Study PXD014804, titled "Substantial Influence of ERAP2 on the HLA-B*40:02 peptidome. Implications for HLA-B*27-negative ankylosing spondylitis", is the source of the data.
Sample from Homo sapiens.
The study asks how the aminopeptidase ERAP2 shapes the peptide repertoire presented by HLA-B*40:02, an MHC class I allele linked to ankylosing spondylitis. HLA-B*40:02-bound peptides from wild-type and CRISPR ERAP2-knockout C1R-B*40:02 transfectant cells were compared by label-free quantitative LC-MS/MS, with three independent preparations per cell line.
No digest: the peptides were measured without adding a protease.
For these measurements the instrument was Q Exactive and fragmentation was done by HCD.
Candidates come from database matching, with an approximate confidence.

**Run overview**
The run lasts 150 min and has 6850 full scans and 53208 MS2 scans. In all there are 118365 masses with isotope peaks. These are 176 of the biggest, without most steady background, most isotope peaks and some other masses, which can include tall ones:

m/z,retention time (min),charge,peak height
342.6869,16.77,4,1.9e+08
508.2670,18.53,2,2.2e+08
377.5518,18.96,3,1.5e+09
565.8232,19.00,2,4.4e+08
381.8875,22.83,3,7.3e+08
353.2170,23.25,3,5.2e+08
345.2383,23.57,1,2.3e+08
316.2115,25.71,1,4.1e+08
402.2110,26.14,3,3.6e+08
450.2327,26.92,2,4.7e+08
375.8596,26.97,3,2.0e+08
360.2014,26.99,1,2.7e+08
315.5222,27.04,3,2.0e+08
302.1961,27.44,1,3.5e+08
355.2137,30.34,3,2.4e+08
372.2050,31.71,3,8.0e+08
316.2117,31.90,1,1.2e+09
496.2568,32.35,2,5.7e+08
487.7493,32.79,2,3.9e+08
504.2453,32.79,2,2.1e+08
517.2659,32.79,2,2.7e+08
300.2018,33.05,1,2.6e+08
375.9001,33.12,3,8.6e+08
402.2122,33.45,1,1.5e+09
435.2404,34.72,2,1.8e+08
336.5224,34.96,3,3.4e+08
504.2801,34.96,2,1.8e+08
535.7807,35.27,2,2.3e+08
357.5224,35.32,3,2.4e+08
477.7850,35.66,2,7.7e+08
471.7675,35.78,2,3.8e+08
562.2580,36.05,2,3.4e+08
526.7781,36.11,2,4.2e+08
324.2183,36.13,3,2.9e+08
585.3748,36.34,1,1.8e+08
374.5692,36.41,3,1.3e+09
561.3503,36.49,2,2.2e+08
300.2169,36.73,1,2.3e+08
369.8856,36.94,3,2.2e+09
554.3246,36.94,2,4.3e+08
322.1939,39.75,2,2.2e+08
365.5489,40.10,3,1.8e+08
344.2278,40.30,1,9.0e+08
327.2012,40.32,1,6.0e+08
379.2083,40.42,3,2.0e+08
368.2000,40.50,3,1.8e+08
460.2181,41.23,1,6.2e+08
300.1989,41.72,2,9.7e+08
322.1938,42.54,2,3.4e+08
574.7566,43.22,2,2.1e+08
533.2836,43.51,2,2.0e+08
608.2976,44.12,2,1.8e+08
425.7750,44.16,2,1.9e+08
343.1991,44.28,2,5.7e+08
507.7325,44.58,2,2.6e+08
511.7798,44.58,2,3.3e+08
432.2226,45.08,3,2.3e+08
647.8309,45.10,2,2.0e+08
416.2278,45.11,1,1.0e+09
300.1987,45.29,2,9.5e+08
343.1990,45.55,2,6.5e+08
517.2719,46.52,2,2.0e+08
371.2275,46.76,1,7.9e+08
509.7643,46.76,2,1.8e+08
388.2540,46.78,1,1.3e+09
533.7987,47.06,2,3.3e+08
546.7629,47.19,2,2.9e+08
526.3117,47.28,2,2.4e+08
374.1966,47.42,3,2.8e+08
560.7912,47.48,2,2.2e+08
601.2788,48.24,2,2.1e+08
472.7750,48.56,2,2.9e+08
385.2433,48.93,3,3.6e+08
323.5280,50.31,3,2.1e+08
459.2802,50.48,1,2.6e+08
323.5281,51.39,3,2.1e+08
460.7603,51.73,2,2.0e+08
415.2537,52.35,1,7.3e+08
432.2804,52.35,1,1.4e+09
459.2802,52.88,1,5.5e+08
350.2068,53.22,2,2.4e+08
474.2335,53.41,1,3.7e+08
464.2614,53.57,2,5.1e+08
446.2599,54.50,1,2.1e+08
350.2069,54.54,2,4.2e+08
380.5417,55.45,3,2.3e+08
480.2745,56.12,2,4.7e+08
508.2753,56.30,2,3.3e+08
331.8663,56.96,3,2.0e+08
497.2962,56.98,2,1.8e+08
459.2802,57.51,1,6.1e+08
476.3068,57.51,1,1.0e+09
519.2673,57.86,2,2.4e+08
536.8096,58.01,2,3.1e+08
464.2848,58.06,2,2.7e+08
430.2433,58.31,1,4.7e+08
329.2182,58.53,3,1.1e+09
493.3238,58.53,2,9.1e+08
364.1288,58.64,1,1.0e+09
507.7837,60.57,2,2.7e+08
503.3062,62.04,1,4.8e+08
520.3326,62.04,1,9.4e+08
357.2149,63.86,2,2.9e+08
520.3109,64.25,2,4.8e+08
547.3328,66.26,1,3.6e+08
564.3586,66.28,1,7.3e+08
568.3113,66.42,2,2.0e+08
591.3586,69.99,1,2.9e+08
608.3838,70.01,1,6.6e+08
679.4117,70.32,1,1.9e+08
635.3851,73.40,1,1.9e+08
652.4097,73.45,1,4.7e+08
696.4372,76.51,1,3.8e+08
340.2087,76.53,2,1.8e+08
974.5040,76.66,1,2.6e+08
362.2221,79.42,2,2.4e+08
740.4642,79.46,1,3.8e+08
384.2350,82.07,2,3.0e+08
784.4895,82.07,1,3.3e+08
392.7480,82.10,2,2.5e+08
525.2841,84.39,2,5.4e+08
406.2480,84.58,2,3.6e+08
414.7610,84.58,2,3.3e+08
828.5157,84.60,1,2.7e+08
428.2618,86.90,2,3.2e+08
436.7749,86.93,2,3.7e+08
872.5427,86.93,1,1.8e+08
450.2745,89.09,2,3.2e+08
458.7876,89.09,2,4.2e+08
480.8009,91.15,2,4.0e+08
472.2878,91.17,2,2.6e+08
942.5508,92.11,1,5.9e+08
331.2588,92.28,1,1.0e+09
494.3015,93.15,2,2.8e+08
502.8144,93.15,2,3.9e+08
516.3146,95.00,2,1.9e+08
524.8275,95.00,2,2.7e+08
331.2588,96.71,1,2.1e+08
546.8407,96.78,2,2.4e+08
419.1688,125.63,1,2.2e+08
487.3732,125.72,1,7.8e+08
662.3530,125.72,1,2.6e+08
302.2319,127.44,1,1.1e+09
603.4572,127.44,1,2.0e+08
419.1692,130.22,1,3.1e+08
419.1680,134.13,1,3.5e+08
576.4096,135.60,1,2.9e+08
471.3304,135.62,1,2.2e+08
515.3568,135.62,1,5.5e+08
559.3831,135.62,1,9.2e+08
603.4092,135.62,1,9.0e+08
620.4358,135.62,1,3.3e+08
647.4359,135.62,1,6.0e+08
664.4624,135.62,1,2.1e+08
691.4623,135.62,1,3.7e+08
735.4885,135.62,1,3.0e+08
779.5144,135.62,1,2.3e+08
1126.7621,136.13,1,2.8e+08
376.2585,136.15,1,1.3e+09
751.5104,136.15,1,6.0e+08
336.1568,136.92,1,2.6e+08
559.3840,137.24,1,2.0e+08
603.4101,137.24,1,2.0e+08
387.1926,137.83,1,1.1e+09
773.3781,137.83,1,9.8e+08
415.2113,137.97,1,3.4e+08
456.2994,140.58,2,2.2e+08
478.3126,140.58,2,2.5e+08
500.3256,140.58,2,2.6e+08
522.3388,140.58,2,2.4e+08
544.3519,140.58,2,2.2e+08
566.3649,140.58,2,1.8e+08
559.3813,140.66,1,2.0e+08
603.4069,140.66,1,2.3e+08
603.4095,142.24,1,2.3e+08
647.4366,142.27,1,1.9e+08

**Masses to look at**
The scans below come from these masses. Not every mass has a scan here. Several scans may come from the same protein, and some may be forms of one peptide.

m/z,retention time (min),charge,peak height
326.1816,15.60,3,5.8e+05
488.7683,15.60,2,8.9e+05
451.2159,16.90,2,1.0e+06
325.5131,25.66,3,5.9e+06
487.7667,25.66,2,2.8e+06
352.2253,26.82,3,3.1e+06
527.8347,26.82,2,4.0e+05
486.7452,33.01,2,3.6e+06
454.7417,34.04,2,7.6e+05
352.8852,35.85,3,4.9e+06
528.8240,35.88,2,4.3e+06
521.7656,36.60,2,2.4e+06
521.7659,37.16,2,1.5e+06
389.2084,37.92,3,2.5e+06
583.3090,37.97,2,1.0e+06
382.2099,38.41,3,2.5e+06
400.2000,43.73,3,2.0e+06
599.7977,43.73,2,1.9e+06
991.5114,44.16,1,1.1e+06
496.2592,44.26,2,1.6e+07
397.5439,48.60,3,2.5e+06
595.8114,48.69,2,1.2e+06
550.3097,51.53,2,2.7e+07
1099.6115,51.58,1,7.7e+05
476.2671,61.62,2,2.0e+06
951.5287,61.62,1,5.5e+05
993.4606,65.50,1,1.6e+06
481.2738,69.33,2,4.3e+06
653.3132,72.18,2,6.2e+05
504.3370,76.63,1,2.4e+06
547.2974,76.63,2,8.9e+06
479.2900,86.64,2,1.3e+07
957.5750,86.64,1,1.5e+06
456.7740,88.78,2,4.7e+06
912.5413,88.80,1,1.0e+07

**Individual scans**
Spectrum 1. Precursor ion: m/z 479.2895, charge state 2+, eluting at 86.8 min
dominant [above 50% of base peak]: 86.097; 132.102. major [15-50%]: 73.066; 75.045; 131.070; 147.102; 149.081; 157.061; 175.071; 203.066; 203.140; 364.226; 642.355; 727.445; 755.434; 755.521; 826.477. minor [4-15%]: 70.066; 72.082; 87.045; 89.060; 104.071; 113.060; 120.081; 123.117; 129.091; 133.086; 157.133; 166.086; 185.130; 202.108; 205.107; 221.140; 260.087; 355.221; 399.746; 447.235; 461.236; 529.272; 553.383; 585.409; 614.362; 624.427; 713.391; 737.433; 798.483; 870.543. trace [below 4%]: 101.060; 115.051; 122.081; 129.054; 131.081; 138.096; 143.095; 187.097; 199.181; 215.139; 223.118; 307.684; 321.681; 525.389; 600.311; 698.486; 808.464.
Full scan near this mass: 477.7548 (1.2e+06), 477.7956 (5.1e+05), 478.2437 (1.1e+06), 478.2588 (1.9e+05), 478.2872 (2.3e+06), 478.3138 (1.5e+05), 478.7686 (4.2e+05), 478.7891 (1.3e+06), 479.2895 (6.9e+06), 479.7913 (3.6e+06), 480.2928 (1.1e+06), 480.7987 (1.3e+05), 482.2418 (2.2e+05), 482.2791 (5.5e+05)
Best hit: SDGLRLIAL (99%)
Source protein: Filamin-A (FLNA, P21333) (or a close relative)
Fragment matches: imm(L/I) at 86.097; y1 at 132.102; a2 at 175.071; b2 at 203.066; y2 at 203.140; b3 at 260.087; b6 2+ at 321.681; b5 at 529.272; y5 at 585.409; a6 at 614.362; b6 at 642.355; y6 at 698.486; a7 at 727.445; b7-H2O at 737.433; b7 at 755.434; y7 at 755.521; a8 at 798.483; b8-H2O at 808.464; b8 at 826.477; y8 at 870.543

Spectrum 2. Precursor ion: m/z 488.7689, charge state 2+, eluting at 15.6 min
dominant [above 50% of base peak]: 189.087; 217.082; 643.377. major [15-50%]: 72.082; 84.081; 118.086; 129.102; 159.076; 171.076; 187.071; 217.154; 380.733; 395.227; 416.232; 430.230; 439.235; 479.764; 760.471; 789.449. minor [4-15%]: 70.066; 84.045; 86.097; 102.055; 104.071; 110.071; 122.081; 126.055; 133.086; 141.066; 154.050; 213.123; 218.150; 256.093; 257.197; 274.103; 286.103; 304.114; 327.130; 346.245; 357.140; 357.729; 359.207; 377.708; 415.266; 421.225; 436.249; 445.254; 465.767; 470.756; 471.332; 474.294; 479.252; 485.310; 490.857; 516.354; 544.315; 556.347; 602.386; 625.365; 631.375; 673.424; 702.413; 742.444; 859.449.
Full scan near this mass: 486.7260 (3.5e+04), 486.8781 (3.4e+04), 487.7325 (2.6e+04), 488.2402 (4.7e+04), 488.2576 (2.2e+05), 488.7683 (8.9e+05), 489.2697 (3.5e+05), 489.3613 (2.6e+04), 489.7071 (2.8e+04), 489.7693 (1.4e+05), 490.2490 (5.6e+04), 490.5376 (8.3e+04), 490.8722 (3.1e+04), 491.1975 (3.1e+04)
Best hit: SESAKKEVV (99%)
Source protein: H/ACA ribonucleoprotein complex subunit DKC1 (DKC1, O60832)
Fragment matches: imm(V) at 72.082; imm(E-H2O) at 84.045; imm(K-NH3) at 84.081; imm(E) at 102.055; y1 at 118.086; SA-H2O internal at 141.066; SA internal at 159.076; a2 at 189.087; b2 at 217.082; y2 at 217.154; KK internal at 257.197; b3-H2O at 286.103; b3 at 304.114; b4-H2O at 357.140; y7 2+ at 380.733; SAKK internal at 415.266; b8-H2O 2+ at 421.225; b8 2+ at 430.230; y8-H2O 2+ at 436.249; y8 2+ at 445.254; y4 at 474.294; precursor-H2O 2+ at 479.764; KKEV internal at 485.310; y5 at 602.386; y6 at 673.424; y7-H2O at 742.444; b8 at 859.449
Likely interfering peptide: GESADAVKKA, charge 2, m/z 488.26; its peaks: b2 at 187.071; y2 at 218.150; b3 at 274.103; y3 at 346.245; y5 at 516.354; y6 at 631.375; y7 at 702.413; y8 at 789.449

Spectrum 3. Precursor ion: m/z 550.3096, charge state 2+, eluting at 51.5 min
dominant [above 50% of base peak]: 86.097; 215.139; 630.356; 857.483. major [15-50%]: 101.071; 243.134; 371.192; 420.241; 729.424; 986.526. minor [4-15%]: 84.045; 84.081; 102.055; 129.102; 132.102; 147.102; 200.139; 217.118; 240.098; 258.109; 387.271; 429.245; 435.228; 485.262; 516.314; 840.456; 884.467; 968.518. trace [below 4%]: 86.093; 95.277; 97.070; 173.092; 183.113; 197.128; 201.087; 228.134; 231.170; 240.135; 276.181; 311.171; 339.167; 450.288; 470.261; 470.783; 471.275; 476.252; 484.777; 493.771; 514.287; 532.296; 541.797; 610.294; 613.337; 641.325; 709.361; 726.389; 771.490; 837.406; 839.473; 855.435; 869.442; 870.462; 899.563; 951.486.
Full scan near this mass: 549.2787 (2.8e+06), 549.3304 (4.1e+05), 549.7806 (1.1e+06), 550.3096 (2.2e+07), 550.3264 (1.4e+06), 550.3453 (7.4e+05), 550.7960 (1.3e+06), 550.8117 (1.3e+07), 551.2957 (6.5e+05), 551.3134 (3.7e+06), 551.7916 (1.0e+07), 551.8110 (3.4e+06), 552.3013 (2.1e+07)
Best hit: IEQVNERVL (99%)
Source protein: TCF3 fusion partner (TFPT, P0C1Z6)
Fragment matches: imm(E-H2O) at 84.045; imm(L/I) at 86.097; imm(Q) at 101.071; imm(E) at 102.055; y1 at 132.102; QV-CO internal at 200.139; a2 at 215.139; QV internal at 228.134; y2 at 231.170; EQ-H2O internal at 240.098; b2 at 243.134; EQ internal at 258.109; b3 at 371.192; y3 at 387.271; y7-H2O 2+ at 420.241; y7 2+ at 429.245; b7 2+ at 435.228; b4 at 470.261; b8-NH3 2+ at 476.252; y8 2+ at 493.771; y4 at 516.314; precursor-NH3 2+ at 541.797; y5 at 630.356; y6 at 729.424; y7-H2O at 839.473; y7-NH3 at 840.456; y7 at 857.483; b7 at 869.442; b8-NH3 at 951.486; b8 at 968.518; y8 at 986.526

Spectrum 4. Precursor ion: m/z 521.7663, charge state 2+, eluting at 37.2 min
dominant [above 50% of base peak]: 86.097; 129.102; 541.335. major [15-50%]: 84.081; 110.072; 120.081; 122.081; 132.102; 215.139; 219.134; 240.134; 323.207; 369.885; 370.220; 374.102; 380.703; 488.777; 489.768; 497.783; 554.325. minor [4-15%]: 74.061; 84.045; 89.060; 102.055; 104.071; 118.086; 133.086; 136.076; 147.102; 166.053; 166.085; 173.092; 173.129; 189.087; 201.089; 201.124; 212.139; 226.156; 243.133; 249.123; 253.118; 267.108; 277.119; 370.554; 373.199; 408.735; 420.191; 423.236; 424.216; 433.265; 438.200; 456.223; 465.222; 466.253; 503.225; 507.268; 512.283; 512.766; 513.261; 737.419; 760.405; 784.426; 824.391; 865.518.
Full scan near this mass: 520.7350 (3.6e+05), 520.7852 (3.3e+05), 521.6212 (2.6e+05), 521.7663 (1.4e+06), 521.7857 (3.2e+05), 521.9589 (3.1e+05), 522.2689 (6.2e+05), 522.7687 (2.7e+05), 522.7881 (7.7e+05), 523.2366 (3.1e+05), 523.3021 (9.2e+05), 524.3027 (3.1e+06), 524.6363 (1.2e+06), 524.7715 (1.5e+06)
Best hit: [-17.0265]-QDM[+15.9949]KPPKSL (99%)
Source protein: DNA replication complex GINS protein PSF1 (GINS1, Q14691)
Fragment matches: a1 at 84.045; imm(K-NH3) at 84.081; imm(L/I) at 86.097; y1 at 132.102; y2-H2O at 201.124; y2 at 219.134; KPP internal at 323.207; b3 at 374.102; y7 2+ at 408.735; b4-CH4SO at 438.200; b8 2+ at 456.223; y8 2+ at 466.253; precursor-CH4SO 2+ at 489.768; precursor-H2O 2+ at 512.766; y5 at 541.335; b7-CH4SO at 760.405; b7 at 824.391

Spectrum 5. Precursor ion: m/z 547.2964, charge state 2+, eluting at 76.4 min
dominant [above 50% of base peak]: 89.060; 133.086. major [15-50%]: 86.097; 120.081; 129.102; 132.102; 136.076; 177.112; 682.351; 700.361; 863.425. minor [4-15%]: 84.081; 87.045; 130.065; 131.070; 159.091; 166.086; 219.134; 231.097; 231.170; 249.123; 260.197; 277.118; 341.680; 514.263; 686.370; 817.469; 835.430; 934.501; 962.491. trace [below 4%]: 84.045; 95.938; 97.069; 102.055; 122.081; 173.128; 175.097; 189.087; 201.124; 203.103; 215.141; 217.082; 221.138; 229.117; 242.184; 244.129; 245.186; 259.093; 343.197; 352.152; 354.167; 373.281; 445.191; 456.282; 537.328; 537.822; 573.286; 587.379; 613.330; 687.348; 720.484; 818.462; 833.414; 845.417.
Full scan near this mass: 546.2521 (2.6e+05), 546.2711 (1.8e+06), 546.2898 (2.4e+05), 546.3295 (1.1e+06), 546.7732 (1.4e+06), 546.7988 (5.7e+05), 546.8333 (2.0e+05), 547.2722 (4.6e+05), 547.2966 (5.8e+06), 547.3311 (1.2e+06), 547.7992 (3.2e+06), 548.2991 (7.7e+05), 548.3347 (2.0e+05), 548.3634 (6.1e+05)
Best hit: RELDVSYVL (90%) / FETEVDKIL (10%)
More than one sequence is compatible with the scan.
Source protein: Dolichyl-diphosphooligosaccharide--protein glycosyltransferase subunit STT3A (STT3A, P46977)
Fragment matches for the first candidate: imm(E-H2O) at 84.045; imm(L/I) at 86.097; imm(E) at 102.055; y1 at 132.102; imm(Y) at 136.076; y2 at 231.170; b4-NH3 2+ at 249.123; b6-H2O 2+ at 341.680; b4 at 514.263; b5 at 613.330; b6-H2O at 682.351; b6 at 700.361; a7 at 835.430; b7-H2O at 845.417; b7 at 863.425; a8 at 934.501; b8 at 962.491

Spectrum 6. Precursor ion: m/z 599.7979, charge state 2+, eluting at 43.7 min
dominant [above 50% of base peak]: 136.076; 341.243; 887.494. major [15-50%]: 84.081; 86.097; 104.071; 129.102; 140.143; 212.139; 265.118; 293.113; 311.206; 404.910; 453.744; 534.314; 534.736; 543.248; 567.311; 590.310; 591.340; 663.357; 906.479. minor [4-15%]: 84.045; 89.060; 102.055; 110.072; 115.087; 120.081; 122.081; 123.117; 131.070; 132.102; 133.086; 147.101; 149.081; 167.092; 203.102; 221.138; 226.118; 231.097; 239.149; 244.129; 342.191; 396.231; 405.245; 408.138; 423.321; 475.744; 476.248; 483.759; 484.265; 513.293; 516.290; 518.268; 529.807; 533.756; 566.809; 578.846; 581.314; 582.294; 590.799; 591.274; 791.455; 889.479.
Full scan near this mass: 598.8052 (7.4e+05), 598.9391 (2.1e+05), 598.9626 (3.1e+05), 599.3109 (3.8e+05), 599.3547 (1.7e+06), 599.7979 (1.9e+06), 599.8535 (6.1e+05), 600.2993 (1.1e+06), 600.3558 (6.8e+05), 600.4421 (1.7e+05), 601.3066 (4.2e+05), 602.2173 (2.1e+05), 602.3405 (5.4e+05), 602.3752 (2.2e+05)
Best hit: YEDKFRNNL (99%)
Source protein: Nucleotide exchange factor SIL1 (SIL1, Q9H173)
Fragment matches: imm(E-H2O) at 84.045; imm(K-NH3) at 84.081; imm(L/I) at 86.097; imm(E) at 102.055; imm(F) at 120.081; y1 at 132.102; imm(Y) at 136.076; a2 at 265.118; b2 at 293.113; y6 2+ at 396.231; b3 at 408.138; y7 2+ at 453.744; y4 at 516.290; y8 2+ at 518.268; precursor-H2O 2+ at 590.799; y5 at 663.357; y6 at 791.455; y7 at 906.479

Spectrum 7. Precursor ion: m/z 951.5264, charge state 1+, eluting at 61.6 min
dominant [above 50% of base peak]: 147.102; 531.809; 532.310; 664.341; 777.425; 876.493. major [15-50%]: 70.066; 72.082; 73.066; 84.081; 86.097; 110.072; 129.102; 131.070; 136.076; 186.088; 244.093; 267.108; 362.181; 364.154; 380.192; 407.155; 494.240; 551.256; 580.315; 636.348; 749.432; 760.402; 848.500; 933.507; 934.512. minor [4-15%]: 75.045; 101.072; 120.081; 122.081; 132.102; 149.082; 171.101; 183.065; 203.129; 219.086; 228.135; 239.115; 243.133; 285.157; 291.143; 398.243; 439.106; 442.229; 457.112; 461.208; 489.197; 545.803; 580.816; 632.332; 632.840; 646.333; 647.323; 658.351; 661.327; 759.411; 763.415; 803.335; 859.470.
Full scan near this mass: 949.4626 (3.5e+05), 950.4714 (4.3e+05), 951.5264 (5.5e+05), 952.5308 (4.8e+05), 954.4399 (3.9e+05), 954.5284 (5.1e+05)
Best hit: HEINGLLVG (95%)
Source protein: Endonuclease III-like protein 1 (NTHL1, P78549)
Fragment matches: imm(V) at 72.082; imm(L/I) at 86.097; imm(H) at 110.072; IN internal at 228.135; a2 at 239.115; EI internal at 243.133; b2 at 267.108; ING internal at 285.157; b3 at 380.192; b4 at 494.240; b5 at 551.256; a6 at 636.348; b6-H2O at 646.333; b6 at 664.341; a7 at 749.432; b7-H2O at 759.411; b7-NH3 at 760.402; b7 at 777.425; a8 at 848.500; b8-NH3 at 859.470; b8 at 876.493; precursor-H2O at 933.507; precursor-H2O 13C at 934.512

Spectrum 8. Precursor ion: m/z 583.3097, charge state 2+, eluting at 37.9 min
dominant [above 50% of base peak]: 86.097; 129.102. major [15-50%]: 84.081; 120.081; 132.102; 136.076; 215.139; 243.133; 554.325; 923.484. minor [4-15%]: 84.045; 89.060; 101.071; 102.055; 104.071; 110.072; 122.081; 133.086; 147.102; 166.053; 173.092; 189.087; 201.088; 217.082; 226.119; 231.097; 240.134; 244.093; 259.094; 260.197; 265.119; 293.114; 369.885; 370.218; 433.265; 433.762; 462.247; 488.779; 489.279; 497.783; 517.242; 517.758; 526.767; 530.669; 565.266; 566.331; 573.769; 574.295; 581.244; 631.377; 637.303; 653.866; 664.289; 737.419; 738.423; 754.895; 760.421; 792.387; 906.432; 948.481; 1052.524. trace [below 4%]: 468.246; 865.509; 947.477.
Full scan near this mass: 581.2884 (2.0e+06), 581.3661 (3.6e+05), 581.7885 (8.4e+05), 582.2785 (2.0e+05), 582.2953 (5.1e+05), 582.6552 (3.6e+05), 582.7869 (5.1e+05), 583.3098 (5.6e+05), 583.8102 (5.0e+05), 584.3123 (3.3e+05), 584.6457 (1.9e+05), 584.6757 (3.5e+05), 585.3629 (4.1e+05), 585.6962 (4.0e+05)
Best hit: IEYENKEKL (99%)
Source protein: Reticulon-4 (RTN4, Q9NQC3)
Fragment matches: imm(E-H2O) at 84.045; imm(K-NH3) at 84.081; imm(L/I) at 86.097; imm(E) at 102.055; y1 at 132.102; imm(Y) at 136.076; a2 at 215.139; b2 at 243.133; EN internal at 244.093; y2 at 260.197; EY-CO internal at 265.119; EY internal at 293.114; y7 2+ at 462.247; b8 2+ at 517.758; y8 2+ at 526.767; y5 at 631.377; y6 at 760.421; y7 at 923.484; y8 at 1052.524

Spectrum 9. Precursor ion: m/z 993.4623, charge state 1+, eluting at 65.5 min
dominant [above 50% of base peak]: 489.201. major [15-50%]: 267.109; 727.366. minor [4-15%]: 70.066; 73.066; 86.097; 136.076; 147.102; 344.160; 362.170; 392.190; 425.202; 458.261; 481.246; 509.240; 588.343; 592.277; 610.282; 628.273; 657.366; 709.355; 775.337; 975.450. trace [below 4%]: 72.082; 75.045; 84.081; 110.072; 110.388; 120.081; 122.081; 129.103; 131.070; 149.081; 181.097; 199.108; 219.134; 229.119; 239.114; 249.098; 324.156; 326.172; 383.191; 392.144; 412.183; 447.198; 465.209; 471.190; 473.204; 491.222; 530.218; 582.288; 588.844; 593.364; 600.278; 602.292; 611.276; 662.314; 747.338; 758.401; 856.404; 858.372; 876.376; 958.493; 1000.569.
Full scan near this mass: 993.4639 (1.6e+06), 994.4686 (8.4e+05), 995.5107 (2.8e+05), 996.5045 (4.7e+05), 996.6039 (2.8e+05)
Best hit: HEPTYFTV (90%)
Source protein: Filamin-A (FLNA, P21333)
Fragment matches: imm(P) at 70.066; imm(V) at 72.082; imm(H) at 110.072; imm(F) at 120.081; imm(Y) at 136.076; y2 at 219.134; a2 at 239.114; b2 at 267.109; PTY-H2O internal at 344.160; PTY internal at 362.170; TYF internal at 412.183; b4-H2O at 447.198; b4 at 465.209; PTYF internal at 509.240; a5 at 600.278; b5 at 628.273; y6-H2O at 709.355; y6 at 727.366; b6 at 775.337; y7 at 856.404; b7-H2O at 858.372; precursor-H2O at 975.450

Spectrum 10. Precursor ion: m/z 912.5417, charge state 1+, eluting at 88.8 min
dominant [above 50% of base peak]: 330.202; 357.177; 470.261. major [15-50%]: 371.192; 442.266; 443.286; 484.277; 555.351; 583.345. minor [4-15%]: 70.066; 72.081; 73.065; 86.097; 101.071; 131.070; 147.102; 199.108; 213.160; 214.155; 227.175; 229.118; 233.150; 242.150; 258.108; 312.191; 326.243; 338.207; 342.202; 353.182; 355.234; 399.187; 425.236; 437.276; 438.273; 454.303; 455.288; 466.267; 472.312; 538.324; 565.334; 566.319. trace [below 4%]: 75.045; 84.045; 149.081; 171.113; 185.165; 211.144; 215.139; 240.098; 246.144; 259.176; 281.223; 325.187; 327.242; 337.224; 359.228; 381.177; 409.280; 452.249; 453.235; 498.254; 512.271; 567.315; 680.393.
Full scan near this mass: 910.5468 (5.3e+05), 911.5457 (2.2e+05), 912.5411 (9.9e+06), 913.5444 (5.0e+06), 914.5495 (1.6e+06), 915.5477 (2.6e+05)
Best hit: VEQILPTL (99%)
Source protein: Importin subunit alpha-1 (KPNA2, P52292)
Fragment matches: imm(P) at 70.066; imm(V) at 72.081; imm(E-H2O) at 84.045; imm(L/I) at 86.097; imm(Q) at 101.071; PT-CO internal at 171.113; PT internal at 199.108; LP internal at 211.144; QI-CO internal at 214.155; y2-H2O at 215.139; IL internal at 227.175; b2 at 229.118; y2 at 233.150; EQ-H2O internal at 240.098; QI internal at 242.150; EQ internal at 258.108; y3-H2O at 312.191; y3 at 330.202; EQI-H2O internal at 353.182; QIL internal at 355.234; b3 at 357.177; EQI internal at 371.192; a4 at 442.266; y4 at 443.286; b4-H2O at 452.249; b4-NH3 at 453.235; b4 at 470.261; EQIL internal at 484.277; a5 at 555.351; b5-H2O at 565.334; b5-NH3 at 566.319; b5 at 583.345; b6 at 680.393

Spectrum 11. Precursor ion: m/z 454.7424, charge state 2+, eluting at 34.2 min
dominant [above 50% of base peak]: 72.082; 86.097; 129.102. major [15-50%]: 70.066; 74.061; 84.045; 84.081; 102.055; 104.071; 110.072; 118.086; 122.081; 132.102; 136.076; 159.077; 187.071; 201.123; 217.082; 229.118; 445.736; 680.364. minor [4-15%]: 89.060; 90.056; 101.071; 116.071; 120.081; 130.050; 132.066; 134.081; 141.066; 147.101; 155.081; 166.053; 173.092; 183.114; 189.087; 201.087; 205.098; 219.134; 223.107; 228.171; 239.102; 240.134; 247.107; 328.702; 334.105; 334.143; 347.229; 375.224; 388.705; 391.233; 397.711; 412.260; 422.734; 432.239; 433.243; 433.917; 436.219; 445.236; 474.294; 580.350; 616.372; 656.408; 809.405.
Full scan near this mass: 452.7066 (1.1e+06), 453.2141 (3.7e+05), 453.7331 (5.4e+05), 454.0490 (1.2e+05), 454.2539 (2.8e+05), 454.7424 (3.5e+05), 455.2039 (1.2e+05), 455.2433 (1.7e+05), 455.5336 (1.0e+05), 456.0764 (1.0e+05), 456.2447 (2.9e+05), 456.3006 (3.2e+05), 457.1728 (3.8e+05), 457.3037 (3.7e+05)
Best hit: VESM[+15.9949]VKSL (99%)
Source protein: Protein FAM136A (FAM136A, Q96C01)
Fragment matches: imm(V) at 72.082; imm(E-H2O) at 84.045; imm(K-NH3) at 84.081; imm(L/I) at 86.097; imm(E) at 102.055; y1 at 132.102; a2 at 201.123; y2 at 219.134; b2 at 229.118; SM[+15.9949]V internal at 334.143; y3 at 347.229; precursor-H2O 2+ at 445.736; y6 at 680.364; y7 at 809.405

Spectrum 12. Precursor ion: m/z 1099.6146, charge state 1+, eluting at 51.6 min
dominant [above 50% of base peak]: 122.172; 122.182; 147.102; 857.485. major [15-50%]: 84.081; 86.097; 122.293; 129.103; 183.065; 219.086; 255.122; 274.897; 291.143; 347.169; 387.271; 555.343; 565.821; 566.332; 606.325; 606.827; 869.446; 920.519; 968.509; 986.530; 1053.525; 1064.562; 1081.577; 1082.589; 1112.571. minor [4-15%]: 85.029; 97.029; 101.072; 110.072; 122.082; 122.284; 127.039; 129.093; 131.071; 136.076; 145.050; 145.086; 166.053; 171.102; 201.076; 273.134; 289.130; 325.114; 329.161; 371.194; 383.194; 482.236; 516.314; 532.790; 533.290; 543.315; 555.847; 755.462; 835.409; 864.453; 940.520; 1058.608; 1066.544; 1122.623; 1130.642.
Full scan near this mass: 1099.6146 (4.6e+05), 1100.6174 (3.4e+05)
The same neutral mass as scan 3, at another charge and at about the same time. Recurring here: scan 3's b3, b7, b8, y3, y4, y7 and y8.
Best hit: IEQVNERVL (99%)
Source protein: TCF3 fusion partner (TFPT, P0C1Z6)
Fragment matches: imm(L/I) at 86.097; imm(Q) at 101.072; b3 at 371.194; y3 at 387.271; y4 at 516.314; y7 at 857.485; b7 at 869.446; a8 at 940.520; b8 at 968.509; y8 at 986.530; precursor-NH3 at 1082.589

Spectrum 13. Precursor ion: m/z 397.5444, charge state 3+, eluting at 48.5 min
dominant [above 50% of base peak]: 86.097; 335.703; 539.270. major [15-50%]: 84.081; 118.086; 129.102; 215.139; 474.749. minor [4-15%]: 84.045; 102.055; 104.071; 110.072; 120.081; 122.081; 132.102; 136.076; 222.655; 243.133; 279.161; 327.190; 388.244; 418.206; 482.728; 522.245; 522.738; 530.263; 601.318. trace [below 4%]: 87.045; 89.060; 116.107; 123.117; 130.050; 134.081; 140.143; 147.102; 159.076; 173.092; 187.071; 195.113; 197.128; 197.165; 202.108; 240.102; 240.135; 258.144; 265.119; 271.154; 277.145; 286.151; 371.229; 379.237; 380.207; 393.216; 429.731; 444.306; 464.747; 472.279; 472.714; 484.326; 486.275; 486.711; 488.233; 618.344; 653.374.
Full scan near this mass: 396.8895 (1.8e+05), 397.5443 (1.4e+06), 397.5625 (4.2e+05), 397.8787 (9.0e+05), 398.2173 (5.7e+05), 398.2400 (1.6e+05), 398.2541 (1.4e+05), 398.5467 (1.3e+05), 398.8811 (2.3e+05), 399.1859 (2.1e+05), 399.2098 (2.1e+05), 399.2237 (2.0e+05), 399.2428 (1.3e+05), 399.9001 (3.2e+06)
Best hit: IEYDPERRL (99%)
Source protein: H/ACA ribonucleoprotein complex subunit DKC1 (DKC1, O60832)
Fragment matches: imm(E-H2O) at 84.045; imm(L/I) at 86.097; imm(E) at 102.055; y1 at 132.102; imm(Y) at 136.076; a2 at 215.139; y3 2+ at 222.655; b2 at 243.133; ER internal at 286.151; y5-NH3 2+ at 327.190; y5 2+ at 335.703; y6 2+ at 393.216; y3 at 444.306; y7 2+ at 474.749; b8 2+ at 530.263; y8 2+ at 539.270; y5-NH3 at 653.374

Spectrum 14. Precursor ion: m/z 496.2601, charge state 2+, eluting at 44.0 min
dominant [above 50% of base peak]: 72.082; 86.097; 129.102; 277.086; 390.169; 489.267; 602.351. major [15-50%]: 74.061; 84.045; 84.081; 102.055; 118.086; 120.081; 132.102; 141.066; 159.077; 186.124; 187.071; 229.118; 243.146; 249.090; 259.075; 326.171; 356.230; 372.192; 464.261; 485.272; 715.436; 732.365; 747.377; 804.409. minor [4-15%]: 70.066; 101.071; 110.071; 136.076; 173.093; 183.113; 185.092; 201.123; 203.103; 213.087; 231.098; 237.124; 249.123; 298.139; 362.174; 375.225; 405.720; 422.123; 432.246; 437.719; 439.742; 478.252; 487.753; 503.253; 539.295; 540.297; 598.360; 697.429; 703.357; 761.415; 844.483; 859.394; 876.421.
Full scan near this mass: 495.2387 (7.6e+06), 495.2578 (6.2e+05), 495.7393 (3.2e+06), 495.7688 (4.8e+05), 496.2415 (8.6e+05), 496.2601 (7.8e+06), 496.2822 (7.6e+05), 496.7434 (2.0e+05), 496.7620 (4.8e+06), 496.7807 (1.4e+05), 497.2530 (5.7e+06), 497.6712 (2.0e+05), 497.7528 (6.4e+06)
Best hit: M[+15.9949]EIIGGKEV (99%)
Source protein: Granzyme K (GZMK, P49863)
Fragment matches: imm(V) at 72.082; imm(E-H2O) at 84.045; imm(K-NH3) at 84.081; imm(L/I) at 86.097; imm(E) at 102.055; y1 at 118.086; GK internal at 186.124; b2-CH4SO at 213.087; y2-H2O at 229.118; GGK internal at 243.146; a2 at 249.090; b2-H2O at 259.075; b2 at 277.086; b3-CH4SO at 326.171; IGGK internal at 356.230; a3 at 362.174; y3 at 375.225; b3 at 390.169; y4 at 432.246; b8 2+ at 437.719; precursor-CH4SO 2+ at 464.261; y5 at 489.267; b4 at 503.253; y6 at 602.351; y7-H2O at 697.429; y7 at 715.436; y8 at 844.483

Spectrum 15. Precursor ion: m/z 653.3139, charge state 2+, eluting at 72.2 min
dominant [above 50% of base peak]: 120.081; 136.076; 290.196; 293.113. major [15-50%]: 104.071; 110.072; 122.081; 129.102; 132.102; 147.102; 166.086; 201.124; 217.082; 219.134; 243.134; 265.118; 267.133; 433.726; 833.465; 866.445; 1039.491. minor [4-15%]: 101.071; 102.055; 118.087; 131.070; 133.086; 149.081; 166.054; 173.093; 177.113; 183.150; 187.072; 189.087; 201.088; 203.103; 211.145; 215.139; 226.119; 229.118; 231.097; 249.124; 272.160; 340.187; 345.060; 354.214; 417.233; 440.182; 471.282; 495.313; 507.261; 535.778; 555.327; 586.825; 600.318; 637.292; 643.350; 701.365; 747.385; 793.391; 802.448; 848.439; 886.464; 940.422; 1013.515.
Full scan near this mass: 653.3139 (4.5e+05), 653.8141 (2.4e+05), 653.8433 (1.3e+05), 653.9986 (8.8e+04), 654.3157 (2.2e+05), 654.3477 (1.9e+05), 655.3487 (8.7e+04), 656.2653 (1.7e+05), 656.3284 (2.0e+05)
Best hit: YEFPQKM[+15.9949]VTF (99%)
Source protein: E3 ubiquitin-protein ligase UBR3 (UBR3, Q6ZT12)
Fragment matches: imm(Q) at 101.071; imm(E) at 102.055; imm(F) at 120.081; imm(Y) at 136.076; y1 at 166.086; y2-H2O at 249.124; a2 at 265.118; y2 at 267.133; b2 at 293.113; PQK internal at 354.214; y7 2+ at 433.726; b3 at 440.182; y8 2+ at 507.261; PQKM[+15.9949]V internal at 600.318; PQKM[+15.9949]VT internal at 701.365; b6 at 793.391; y7-CH4SO at 802.448; y7-H2O at 848.439; y7 at 866.445; b7 at 940.422; y8 at 1013.515; b8 at 1039.491

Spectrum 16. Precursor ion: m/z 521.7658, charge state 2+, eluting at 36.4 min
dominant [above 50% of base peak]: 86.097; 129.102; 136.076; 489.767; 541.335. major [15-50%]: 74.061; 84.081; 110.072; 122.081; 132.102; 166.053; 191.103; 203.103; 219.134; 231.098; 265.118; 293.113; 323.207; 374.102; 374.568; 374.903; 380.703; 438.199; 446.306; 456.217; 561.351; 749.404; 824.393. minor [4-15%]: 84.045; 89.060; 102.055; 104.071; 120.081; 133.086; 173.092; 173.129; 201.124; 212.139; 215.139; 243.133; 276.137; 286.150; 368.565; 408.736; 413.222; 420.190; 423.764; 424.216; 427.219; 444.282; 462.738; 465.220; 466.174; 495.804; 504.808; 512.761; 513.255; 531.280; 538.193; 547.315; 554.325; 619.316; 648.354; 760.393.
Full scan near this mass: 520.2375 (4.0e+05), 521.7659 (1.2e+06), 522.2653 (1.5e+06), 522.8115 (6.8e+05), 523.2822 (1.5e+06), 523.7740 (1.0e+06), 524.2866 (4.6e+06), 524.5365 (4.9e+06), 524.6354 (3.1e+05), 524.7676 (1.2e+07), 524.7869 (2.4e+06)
The same precursor as scan 4. Shared peaks include that scan's b3, b7, b8 2+, y1, y2, y5 and y7 2+.
Best hit: [-17.0265]-QDM[+15.9949]KPPKSL (99%)
Source protein: DNA replication complex GINS protein PSF1 (GINS1, Q14691)
Fragment matches: a1 at 84.045; imm(K-NH3) at 84.081; imm(L/I) at 86.097; y1 at 132.102; y2-H2O at 201.124; y2 at 219.134; KPP internal at 323.207; b3 at 374.102; y7 2+ at 408.736; b4-CH4SO at 438.199; y4 at 444.282; b8 2+ at 456.217; precursor-CH4SO 2+ at 489.767; precursor-H2O 2+ at 512.761; precursor-NH3 2+ at 513.255; y5 at 541.335; b7-CH4SO at 760.393; b7 at 824.393

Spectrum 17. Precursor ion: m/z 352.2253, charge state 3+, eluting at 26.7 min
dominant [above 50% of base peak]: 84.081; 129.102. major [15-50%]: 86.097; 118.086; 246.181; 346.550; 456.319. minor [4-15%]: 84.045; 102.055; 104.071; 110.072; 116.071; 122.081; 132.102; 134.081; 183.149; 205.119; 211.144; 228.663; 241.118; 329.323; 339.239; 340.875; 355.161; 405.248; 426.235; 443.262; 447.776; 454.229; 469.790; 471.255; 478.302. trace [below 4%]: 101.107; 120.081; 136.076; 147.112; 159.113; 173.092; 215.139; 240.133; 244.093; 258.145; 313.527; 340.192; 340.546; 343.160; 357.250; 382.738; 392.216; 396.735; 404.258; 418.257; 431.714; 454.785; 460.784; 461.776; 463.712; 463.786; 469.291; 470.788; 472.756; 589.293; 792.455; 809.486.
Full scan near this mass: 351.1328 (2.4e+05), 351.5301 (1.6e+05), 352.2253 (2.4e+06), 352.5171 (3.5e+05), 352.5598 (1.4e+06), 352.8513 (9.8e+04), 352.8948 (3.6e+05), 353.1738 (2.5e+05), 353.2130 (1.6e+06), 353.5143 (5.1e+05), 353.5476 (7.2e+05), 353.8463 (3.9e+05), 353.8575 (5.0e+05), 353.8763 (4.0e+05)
Best hit: KENVKPIKV (99%)
Source protein: Remodeling and spacing factor 1 (RSF1, Q96T23)
Fragment matches: imm(E-H2O) at 84.045; imm(K-NH3) at 84.081; imm(L/I) at 86.097; a1 at 101.107; imm(E) at 102.055; y1 at 118.086; y4 2+ at 228.663; b2-H2O at 240.133; b2-NH3 at 241.118; y2 at 246.181; b2 at 258.145; KPI internal at 339.239; b6-NH3 2+ at 340.192; ENV internal at 343.160; precursor-NH3 3+ at 346.550; b3-NH3 at 355.161; b7-NH3 2+ at 396.735; b7 2+ at 405.248; a4 at 443.262; b4-NH3 at 454.229; y8-H2O 2+ at 454.785; y4 at 456.319; b8-NH3 2+ at 460.784; y8 2+ at 463.786; b8 2+ at 469.291; b4 at 471.255; b7-NH3 at 792.455; b7 at 809.486

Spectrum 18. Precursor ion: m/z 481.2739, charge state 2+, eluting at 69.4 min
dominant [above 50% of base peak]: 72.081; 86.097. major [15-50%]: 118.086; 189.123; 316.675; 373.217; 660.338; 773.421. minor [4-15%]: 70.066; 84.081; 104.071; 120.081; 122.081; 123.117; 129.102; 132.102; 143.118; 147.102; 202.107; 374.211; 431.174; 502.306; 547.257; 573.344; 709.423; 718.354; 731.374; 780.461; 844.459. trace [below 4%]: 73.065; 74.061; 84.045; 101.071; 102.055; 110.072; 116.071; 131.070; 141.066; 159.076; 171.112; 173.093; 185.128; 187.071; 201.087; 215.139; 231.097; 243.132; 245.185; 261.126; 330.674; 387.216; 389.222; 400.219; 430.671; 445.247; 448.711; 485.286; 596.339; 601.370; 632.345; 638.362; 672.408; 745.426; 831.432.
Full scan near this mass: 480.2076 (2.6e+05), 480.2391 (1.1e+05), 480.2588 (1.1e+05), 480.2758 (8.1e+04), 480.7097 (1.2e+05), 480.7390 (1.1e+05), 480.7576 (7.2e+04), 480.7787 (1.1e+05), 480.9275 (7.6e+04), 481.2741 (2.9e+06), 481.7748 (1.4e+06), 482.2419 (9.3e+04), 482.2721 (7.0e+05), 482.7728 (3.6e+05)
Best hit: GDVKM[+15.9949]LLAV (98%)
Source protein: Nuclear factor NF-kappa-B p105 subunit (NFKB1, P19838)
Fragment matches: imm(V) at 72.081; imm(K-NH3) at 84.081; imm(L/I) at 86.097; y1 at 118.086; y2-H2O at 171.112; LA internal at 185.128; y2 at 189.123; M[+15.9949]L internal at 261.126; b6 2+ at 330.674; M[+15.9949]LL internal at 374.211; b7 2+ at 387.216; KM[+15.9949]L internal at 389.222; b4 at 400.219; M[+15.9949]LLA internal at 445.247; KM[+15.9949]LL internal at 502.306; b5 at 547.257; b6-CH4SO at 596.339; a6 at 632.345; b6 at 660.338; b7-CH4SO at 709.423; a7 at 745.426; b7 at 773.421; b8-CH4SO at 780.461; b8 at 844.459

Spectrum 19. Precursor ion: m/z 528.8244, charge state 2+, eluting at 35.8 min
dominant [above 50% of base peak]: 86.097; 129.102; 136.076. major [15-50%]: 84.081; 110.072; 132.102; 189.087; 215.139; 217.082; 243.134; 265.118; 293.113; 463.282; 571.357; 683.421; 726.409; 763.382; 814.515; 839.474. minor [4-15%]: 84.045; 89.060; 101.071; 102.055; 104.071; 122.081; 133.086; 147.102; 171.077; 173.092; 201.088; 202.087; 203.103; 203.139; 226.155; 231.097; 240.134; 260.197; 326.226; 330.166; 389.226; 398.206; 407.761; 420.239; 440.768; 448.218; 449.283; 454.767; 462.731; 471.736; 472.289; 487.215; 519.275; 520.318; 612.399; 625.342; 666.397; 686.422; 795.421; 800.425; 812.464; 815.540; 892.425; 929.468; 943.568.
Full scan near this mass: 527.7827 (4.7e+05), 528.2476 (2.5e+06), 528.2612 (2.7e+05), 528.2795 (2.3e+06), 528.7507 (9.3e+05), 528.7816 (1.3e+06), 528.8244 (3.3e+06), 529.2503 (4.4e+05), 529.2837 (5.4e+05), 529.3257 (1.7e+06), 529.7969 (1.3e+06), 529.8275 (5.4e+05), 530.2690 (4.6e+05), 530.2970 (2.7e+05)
Best hit: LEKKLNQAL (99%)
Source protein: Ferritin light chain (FTL, P02792)
Fragment matches: imm(E-H2O) at 84.045; imm(K-NH3) at 84.081; imm(L/I) at 86.097; imm(Q) at 101.071; imm(E) at 102.055; y1 at 132.102; y2 at 203.139; a2 at 215.139; b2 at 243.134; y7 2+ at 407.761; b8-NH3 2+ at 454.767; b8 2+ at 463.282; y8 2+ at 472.289; precursor-NH3 2+ at 520.318; b5 at 612.399; y6 at 686.422; y7 at 814.515; y8 at 943.568
Likely interfering peptide: KENDPSVRL, charge 2, m/z 529.29; its peaks: b4 at 487.215; y5 at 571.357; y7 at 800.425; y8 at 929.468

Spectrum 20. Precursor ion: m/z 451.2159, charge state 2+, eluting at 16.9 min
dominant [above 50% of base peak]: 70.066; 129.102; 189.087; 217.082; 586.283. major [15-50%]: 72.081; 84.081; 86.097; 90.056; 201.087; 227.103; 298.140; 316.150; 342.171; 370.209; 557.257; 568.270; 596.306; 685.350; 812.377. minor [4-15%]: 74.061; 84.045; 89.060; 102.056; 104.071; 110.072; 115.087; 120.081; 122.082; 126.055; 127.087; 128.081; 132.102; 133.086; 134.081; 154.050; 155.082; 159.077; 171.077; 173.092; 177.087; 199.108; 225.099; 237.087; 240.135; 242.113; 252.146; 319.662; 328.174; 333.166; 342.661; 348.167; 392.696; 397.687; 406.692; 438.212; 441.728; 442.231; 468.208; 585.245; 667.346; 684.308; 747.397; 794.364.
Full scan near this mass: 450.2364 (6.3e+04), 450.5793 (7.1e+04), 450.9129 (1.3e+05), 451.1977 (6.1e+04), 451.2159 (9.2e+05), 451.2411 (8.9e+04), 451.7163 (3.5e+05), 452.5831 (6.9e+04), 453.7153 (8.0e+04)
Best hit: SEKPGSPEA (99%)
Source protein: Remodeling and spacing factor 1 (RSF1, Q96T23)
Fragment matches: imm(P) at 70.066; imm(E-H2O) at 84.045; imm(K-NH3) at 84.081; y1 at 90.056; imm(E) at 102.056; PG-CO internal at 127.087; PG internal at 155.082; a2 at 189.087; PE-CO internal at 199.108; y2-H2O at 201.087; b2 at 217.082; PE internal at 227.103; PGS internal at 242.113; y3-H2O at 298.140; y3 at 316.150; b7-H2O 2+ at 333.166; b7 2+ at 342.171; KPGS internal at 370.209; b8-H2O 2+ at 397.687; b8 2+ at 406.692; b4 at 442.231; PGSPE internal at 468.208; y6 at 557.257; b6-H2O at 568.270; b6 at 586.283; y7-H2O at 667.346; y7 at 685.350; b8-H2O at 794.364; b8 at 812.377

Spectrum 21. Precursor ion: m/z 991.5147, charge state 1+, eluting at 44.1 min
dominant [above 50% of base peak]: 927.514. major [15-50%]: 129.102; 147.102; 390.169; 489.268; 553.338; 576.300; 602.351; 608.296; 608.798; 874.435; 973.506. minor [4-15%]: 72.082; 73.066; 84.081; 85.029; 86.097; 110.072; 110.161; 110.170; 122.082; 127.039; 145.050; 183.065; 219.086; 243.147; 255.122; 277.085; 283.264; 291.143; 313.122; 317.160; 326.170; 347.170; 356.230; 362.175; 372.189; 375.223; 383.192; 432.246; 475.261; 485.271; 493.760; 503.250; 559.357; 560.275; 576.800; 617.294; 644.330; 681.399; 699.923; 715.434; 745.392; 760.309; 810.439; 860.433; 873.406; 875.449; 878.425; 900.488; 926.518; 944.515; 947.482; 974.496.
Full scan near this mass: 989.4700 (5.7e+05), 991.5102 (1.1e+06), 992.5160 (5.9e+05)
The same neutral mass as scan 14, in a different charge state and at about the same time. Recurring here: scan 14's b2, b3, b4, y3, y4, y5, y6 and y7.
Best hit: M[+15.9949]EIIGGKEV (99%)
Source protein: Granzyme K (GZMK, P49863)
Fragment matches: imm(V) at 72.082; imm(K-NH3) at 84.081; imm(L/I) at 86.097; GGK internal at 243.147; b2 at 277.085; b3-CH4SO at 326.170; IGGK internal at 356.230; a3 at 362.175; GGKE internal at 372.189; y3 at 375.223; b3 at 390.169; y4 at 432.246; a4 at 475.261; y5 at 489.268; b4 at 503.250; b5 at 560.275; y6 at 602.351; b6 at 617.294; y7 at 715.434; b7 at 745.392; b8-CH4SO at 810.439; b8 at 874.435; precursor-CH4SO at 927.514; precursor-H2O at 973.506

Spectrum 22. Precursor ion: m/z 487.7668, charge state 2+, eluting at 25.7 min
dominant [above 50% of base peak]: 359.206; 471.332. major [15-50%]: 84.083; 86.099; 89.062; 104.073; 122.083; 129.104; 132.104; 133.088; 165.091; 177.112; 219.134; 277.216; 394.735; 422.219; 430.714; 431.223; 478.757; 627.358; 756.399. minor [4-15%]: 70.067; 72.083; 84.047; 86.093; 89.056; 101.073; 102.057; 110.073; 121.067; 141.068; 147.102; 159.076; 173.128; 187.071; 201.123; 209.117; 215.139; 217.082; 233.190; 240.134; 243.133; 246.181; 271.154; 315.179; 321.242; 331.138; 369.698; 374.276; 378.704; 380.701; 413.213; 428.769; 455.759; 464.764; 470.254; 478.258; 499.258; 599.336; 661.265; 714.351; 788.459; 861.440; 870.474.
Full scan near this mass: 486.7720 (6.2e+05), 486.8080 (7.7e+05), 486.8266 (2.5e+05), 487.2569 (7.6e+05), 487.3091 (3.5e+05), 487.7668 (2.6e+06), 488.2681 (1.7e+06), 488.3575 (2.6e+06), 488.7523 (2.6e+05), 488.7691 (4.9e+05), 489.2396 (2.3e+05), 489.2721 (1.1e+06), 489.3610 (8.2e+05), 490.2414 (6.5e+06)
Best hit: GEGRVKESI (99%)
Source protein: Filamin-A (FLNA, P21333) (or a close relative)
Fragment matches: y1 at 132.104; a2 at 159.076; b2 at 187.071; y2-H2O at 201.123; y2 at 219.134; b7-H2O 2+ at 369.698; b7 2+ at 378.704; y7 2+ at 394.735; b8-H2O 2+ at 413.213; b8 2+ at 422.219; precursor-H2O 2+ at 478.757; b5 at 499.258; b6 at 627.358; b7 at 756.399; y7 at 788.459

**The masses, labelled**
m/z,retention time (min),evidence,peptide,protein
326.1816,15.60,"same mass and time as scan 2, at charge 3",SESAKKEVV,DKC1
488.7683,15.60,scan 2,SESAKKEVV,DKC1
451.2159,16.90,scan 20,SEKPGSPEA,RSF1
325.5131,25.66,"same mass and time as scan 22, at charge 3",GEGRVKESI,FLNA (or a close relative)
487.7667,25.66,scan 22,GEGRVKESI,FLNA (or a close relative)
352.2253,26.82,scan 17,KENVKPIKV,RSF1
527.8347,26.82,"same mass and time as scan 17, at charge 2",KENVKPIKV,RSF1
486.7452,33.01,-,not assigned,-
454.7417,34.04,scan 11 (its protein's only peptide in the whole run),VESM[+15.9949]VKSL,FAM136A (rests on one peptide)
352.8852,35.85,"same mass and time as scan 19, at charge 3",LEKKLNQAL,FTL
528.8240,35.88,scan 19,LEKKLNQAL,FTL
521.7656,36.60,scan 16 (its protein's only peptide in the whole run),[-17.0265]-QDM[+15.9949]KPPKSL,GINS1 (rests on one peptide)
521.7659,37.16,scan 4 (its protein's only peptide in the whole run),[-17.0265]-QDM[+15.9949]KPPKSL,GINS1 (rests on one peptide)
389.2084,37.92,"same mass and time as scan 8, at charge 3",IEYENKEKL,RTN4
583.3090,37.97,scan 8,IEYENKEKL,RTN4
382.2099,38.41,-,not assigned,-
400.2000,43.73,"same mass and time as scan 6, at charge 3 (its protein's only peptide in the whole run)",YEDKFRNNL,SIL1 (rests on one peptide)
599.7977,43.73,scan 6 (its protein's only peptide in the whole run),YEDKFRNNL,SIL1 (rests on one peptide)
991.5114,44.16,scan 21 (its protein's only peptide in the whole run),M[+15.9949]EIIGGKEV,GZMK (rests on one peptide)
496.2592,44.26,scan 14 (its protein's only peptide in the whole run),M[+15.9949]EIIGGKEV,GZMK (rests on one peptide)
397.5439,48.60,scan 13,IEYDPERRL,DKC1
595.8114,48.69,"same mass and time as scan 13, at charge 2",IEYDPERRL,DKC1
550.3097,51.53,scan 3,IEQVNERVL,TFPT
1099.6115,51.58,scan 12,IEQVNERVL,TFPT
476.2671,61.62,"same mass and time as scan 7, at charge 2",HEINGLLVG,NTHL1
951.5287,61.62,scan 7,HEINGLLVG,NTHL1
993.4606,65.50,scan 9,HEPTYFTV,FLNA
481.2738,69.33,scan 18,GDVKM[+15.9949]LLAV,NFKB1
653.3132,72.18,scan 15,YEFPQKM[+15.9949]VTF,UBR3
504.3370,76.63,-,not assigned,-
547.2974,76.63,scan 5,RELDVSYVL,STT3A
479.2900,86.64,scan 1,SDGLRLIAL,FLNA (or a close relative)
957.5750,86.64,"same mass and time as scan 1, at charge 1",SDGLRLIAL,FLNA (or a close relative)
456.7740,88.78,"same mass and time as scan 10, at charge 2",VEQILPTL,KPNA2
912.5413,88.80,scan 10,VEQILPTL,KPNA2

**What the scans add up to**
- Scans 1, 9 and 22: 3 peptides of Filamin-A (FLNA, P21333). These scans cover residues 72-80, 787-794 and 2136-2144 of its 2647 residues. 2 of the peptides could also come from a close relative.
- Scans 2 and 13: 2 peptides of H/ACA ribonucleoprotein complex subunit DKC1 (DKC1, O60832). These scans cover residues 205-213 and 420-428 of its 514 residues.
- Scans 17 and 20: 2 peptides of Remodeling and spacing factor 1 (RSF1, Q96T23). These scans cover residues 316-324 and 617-625 of its 1441 residues.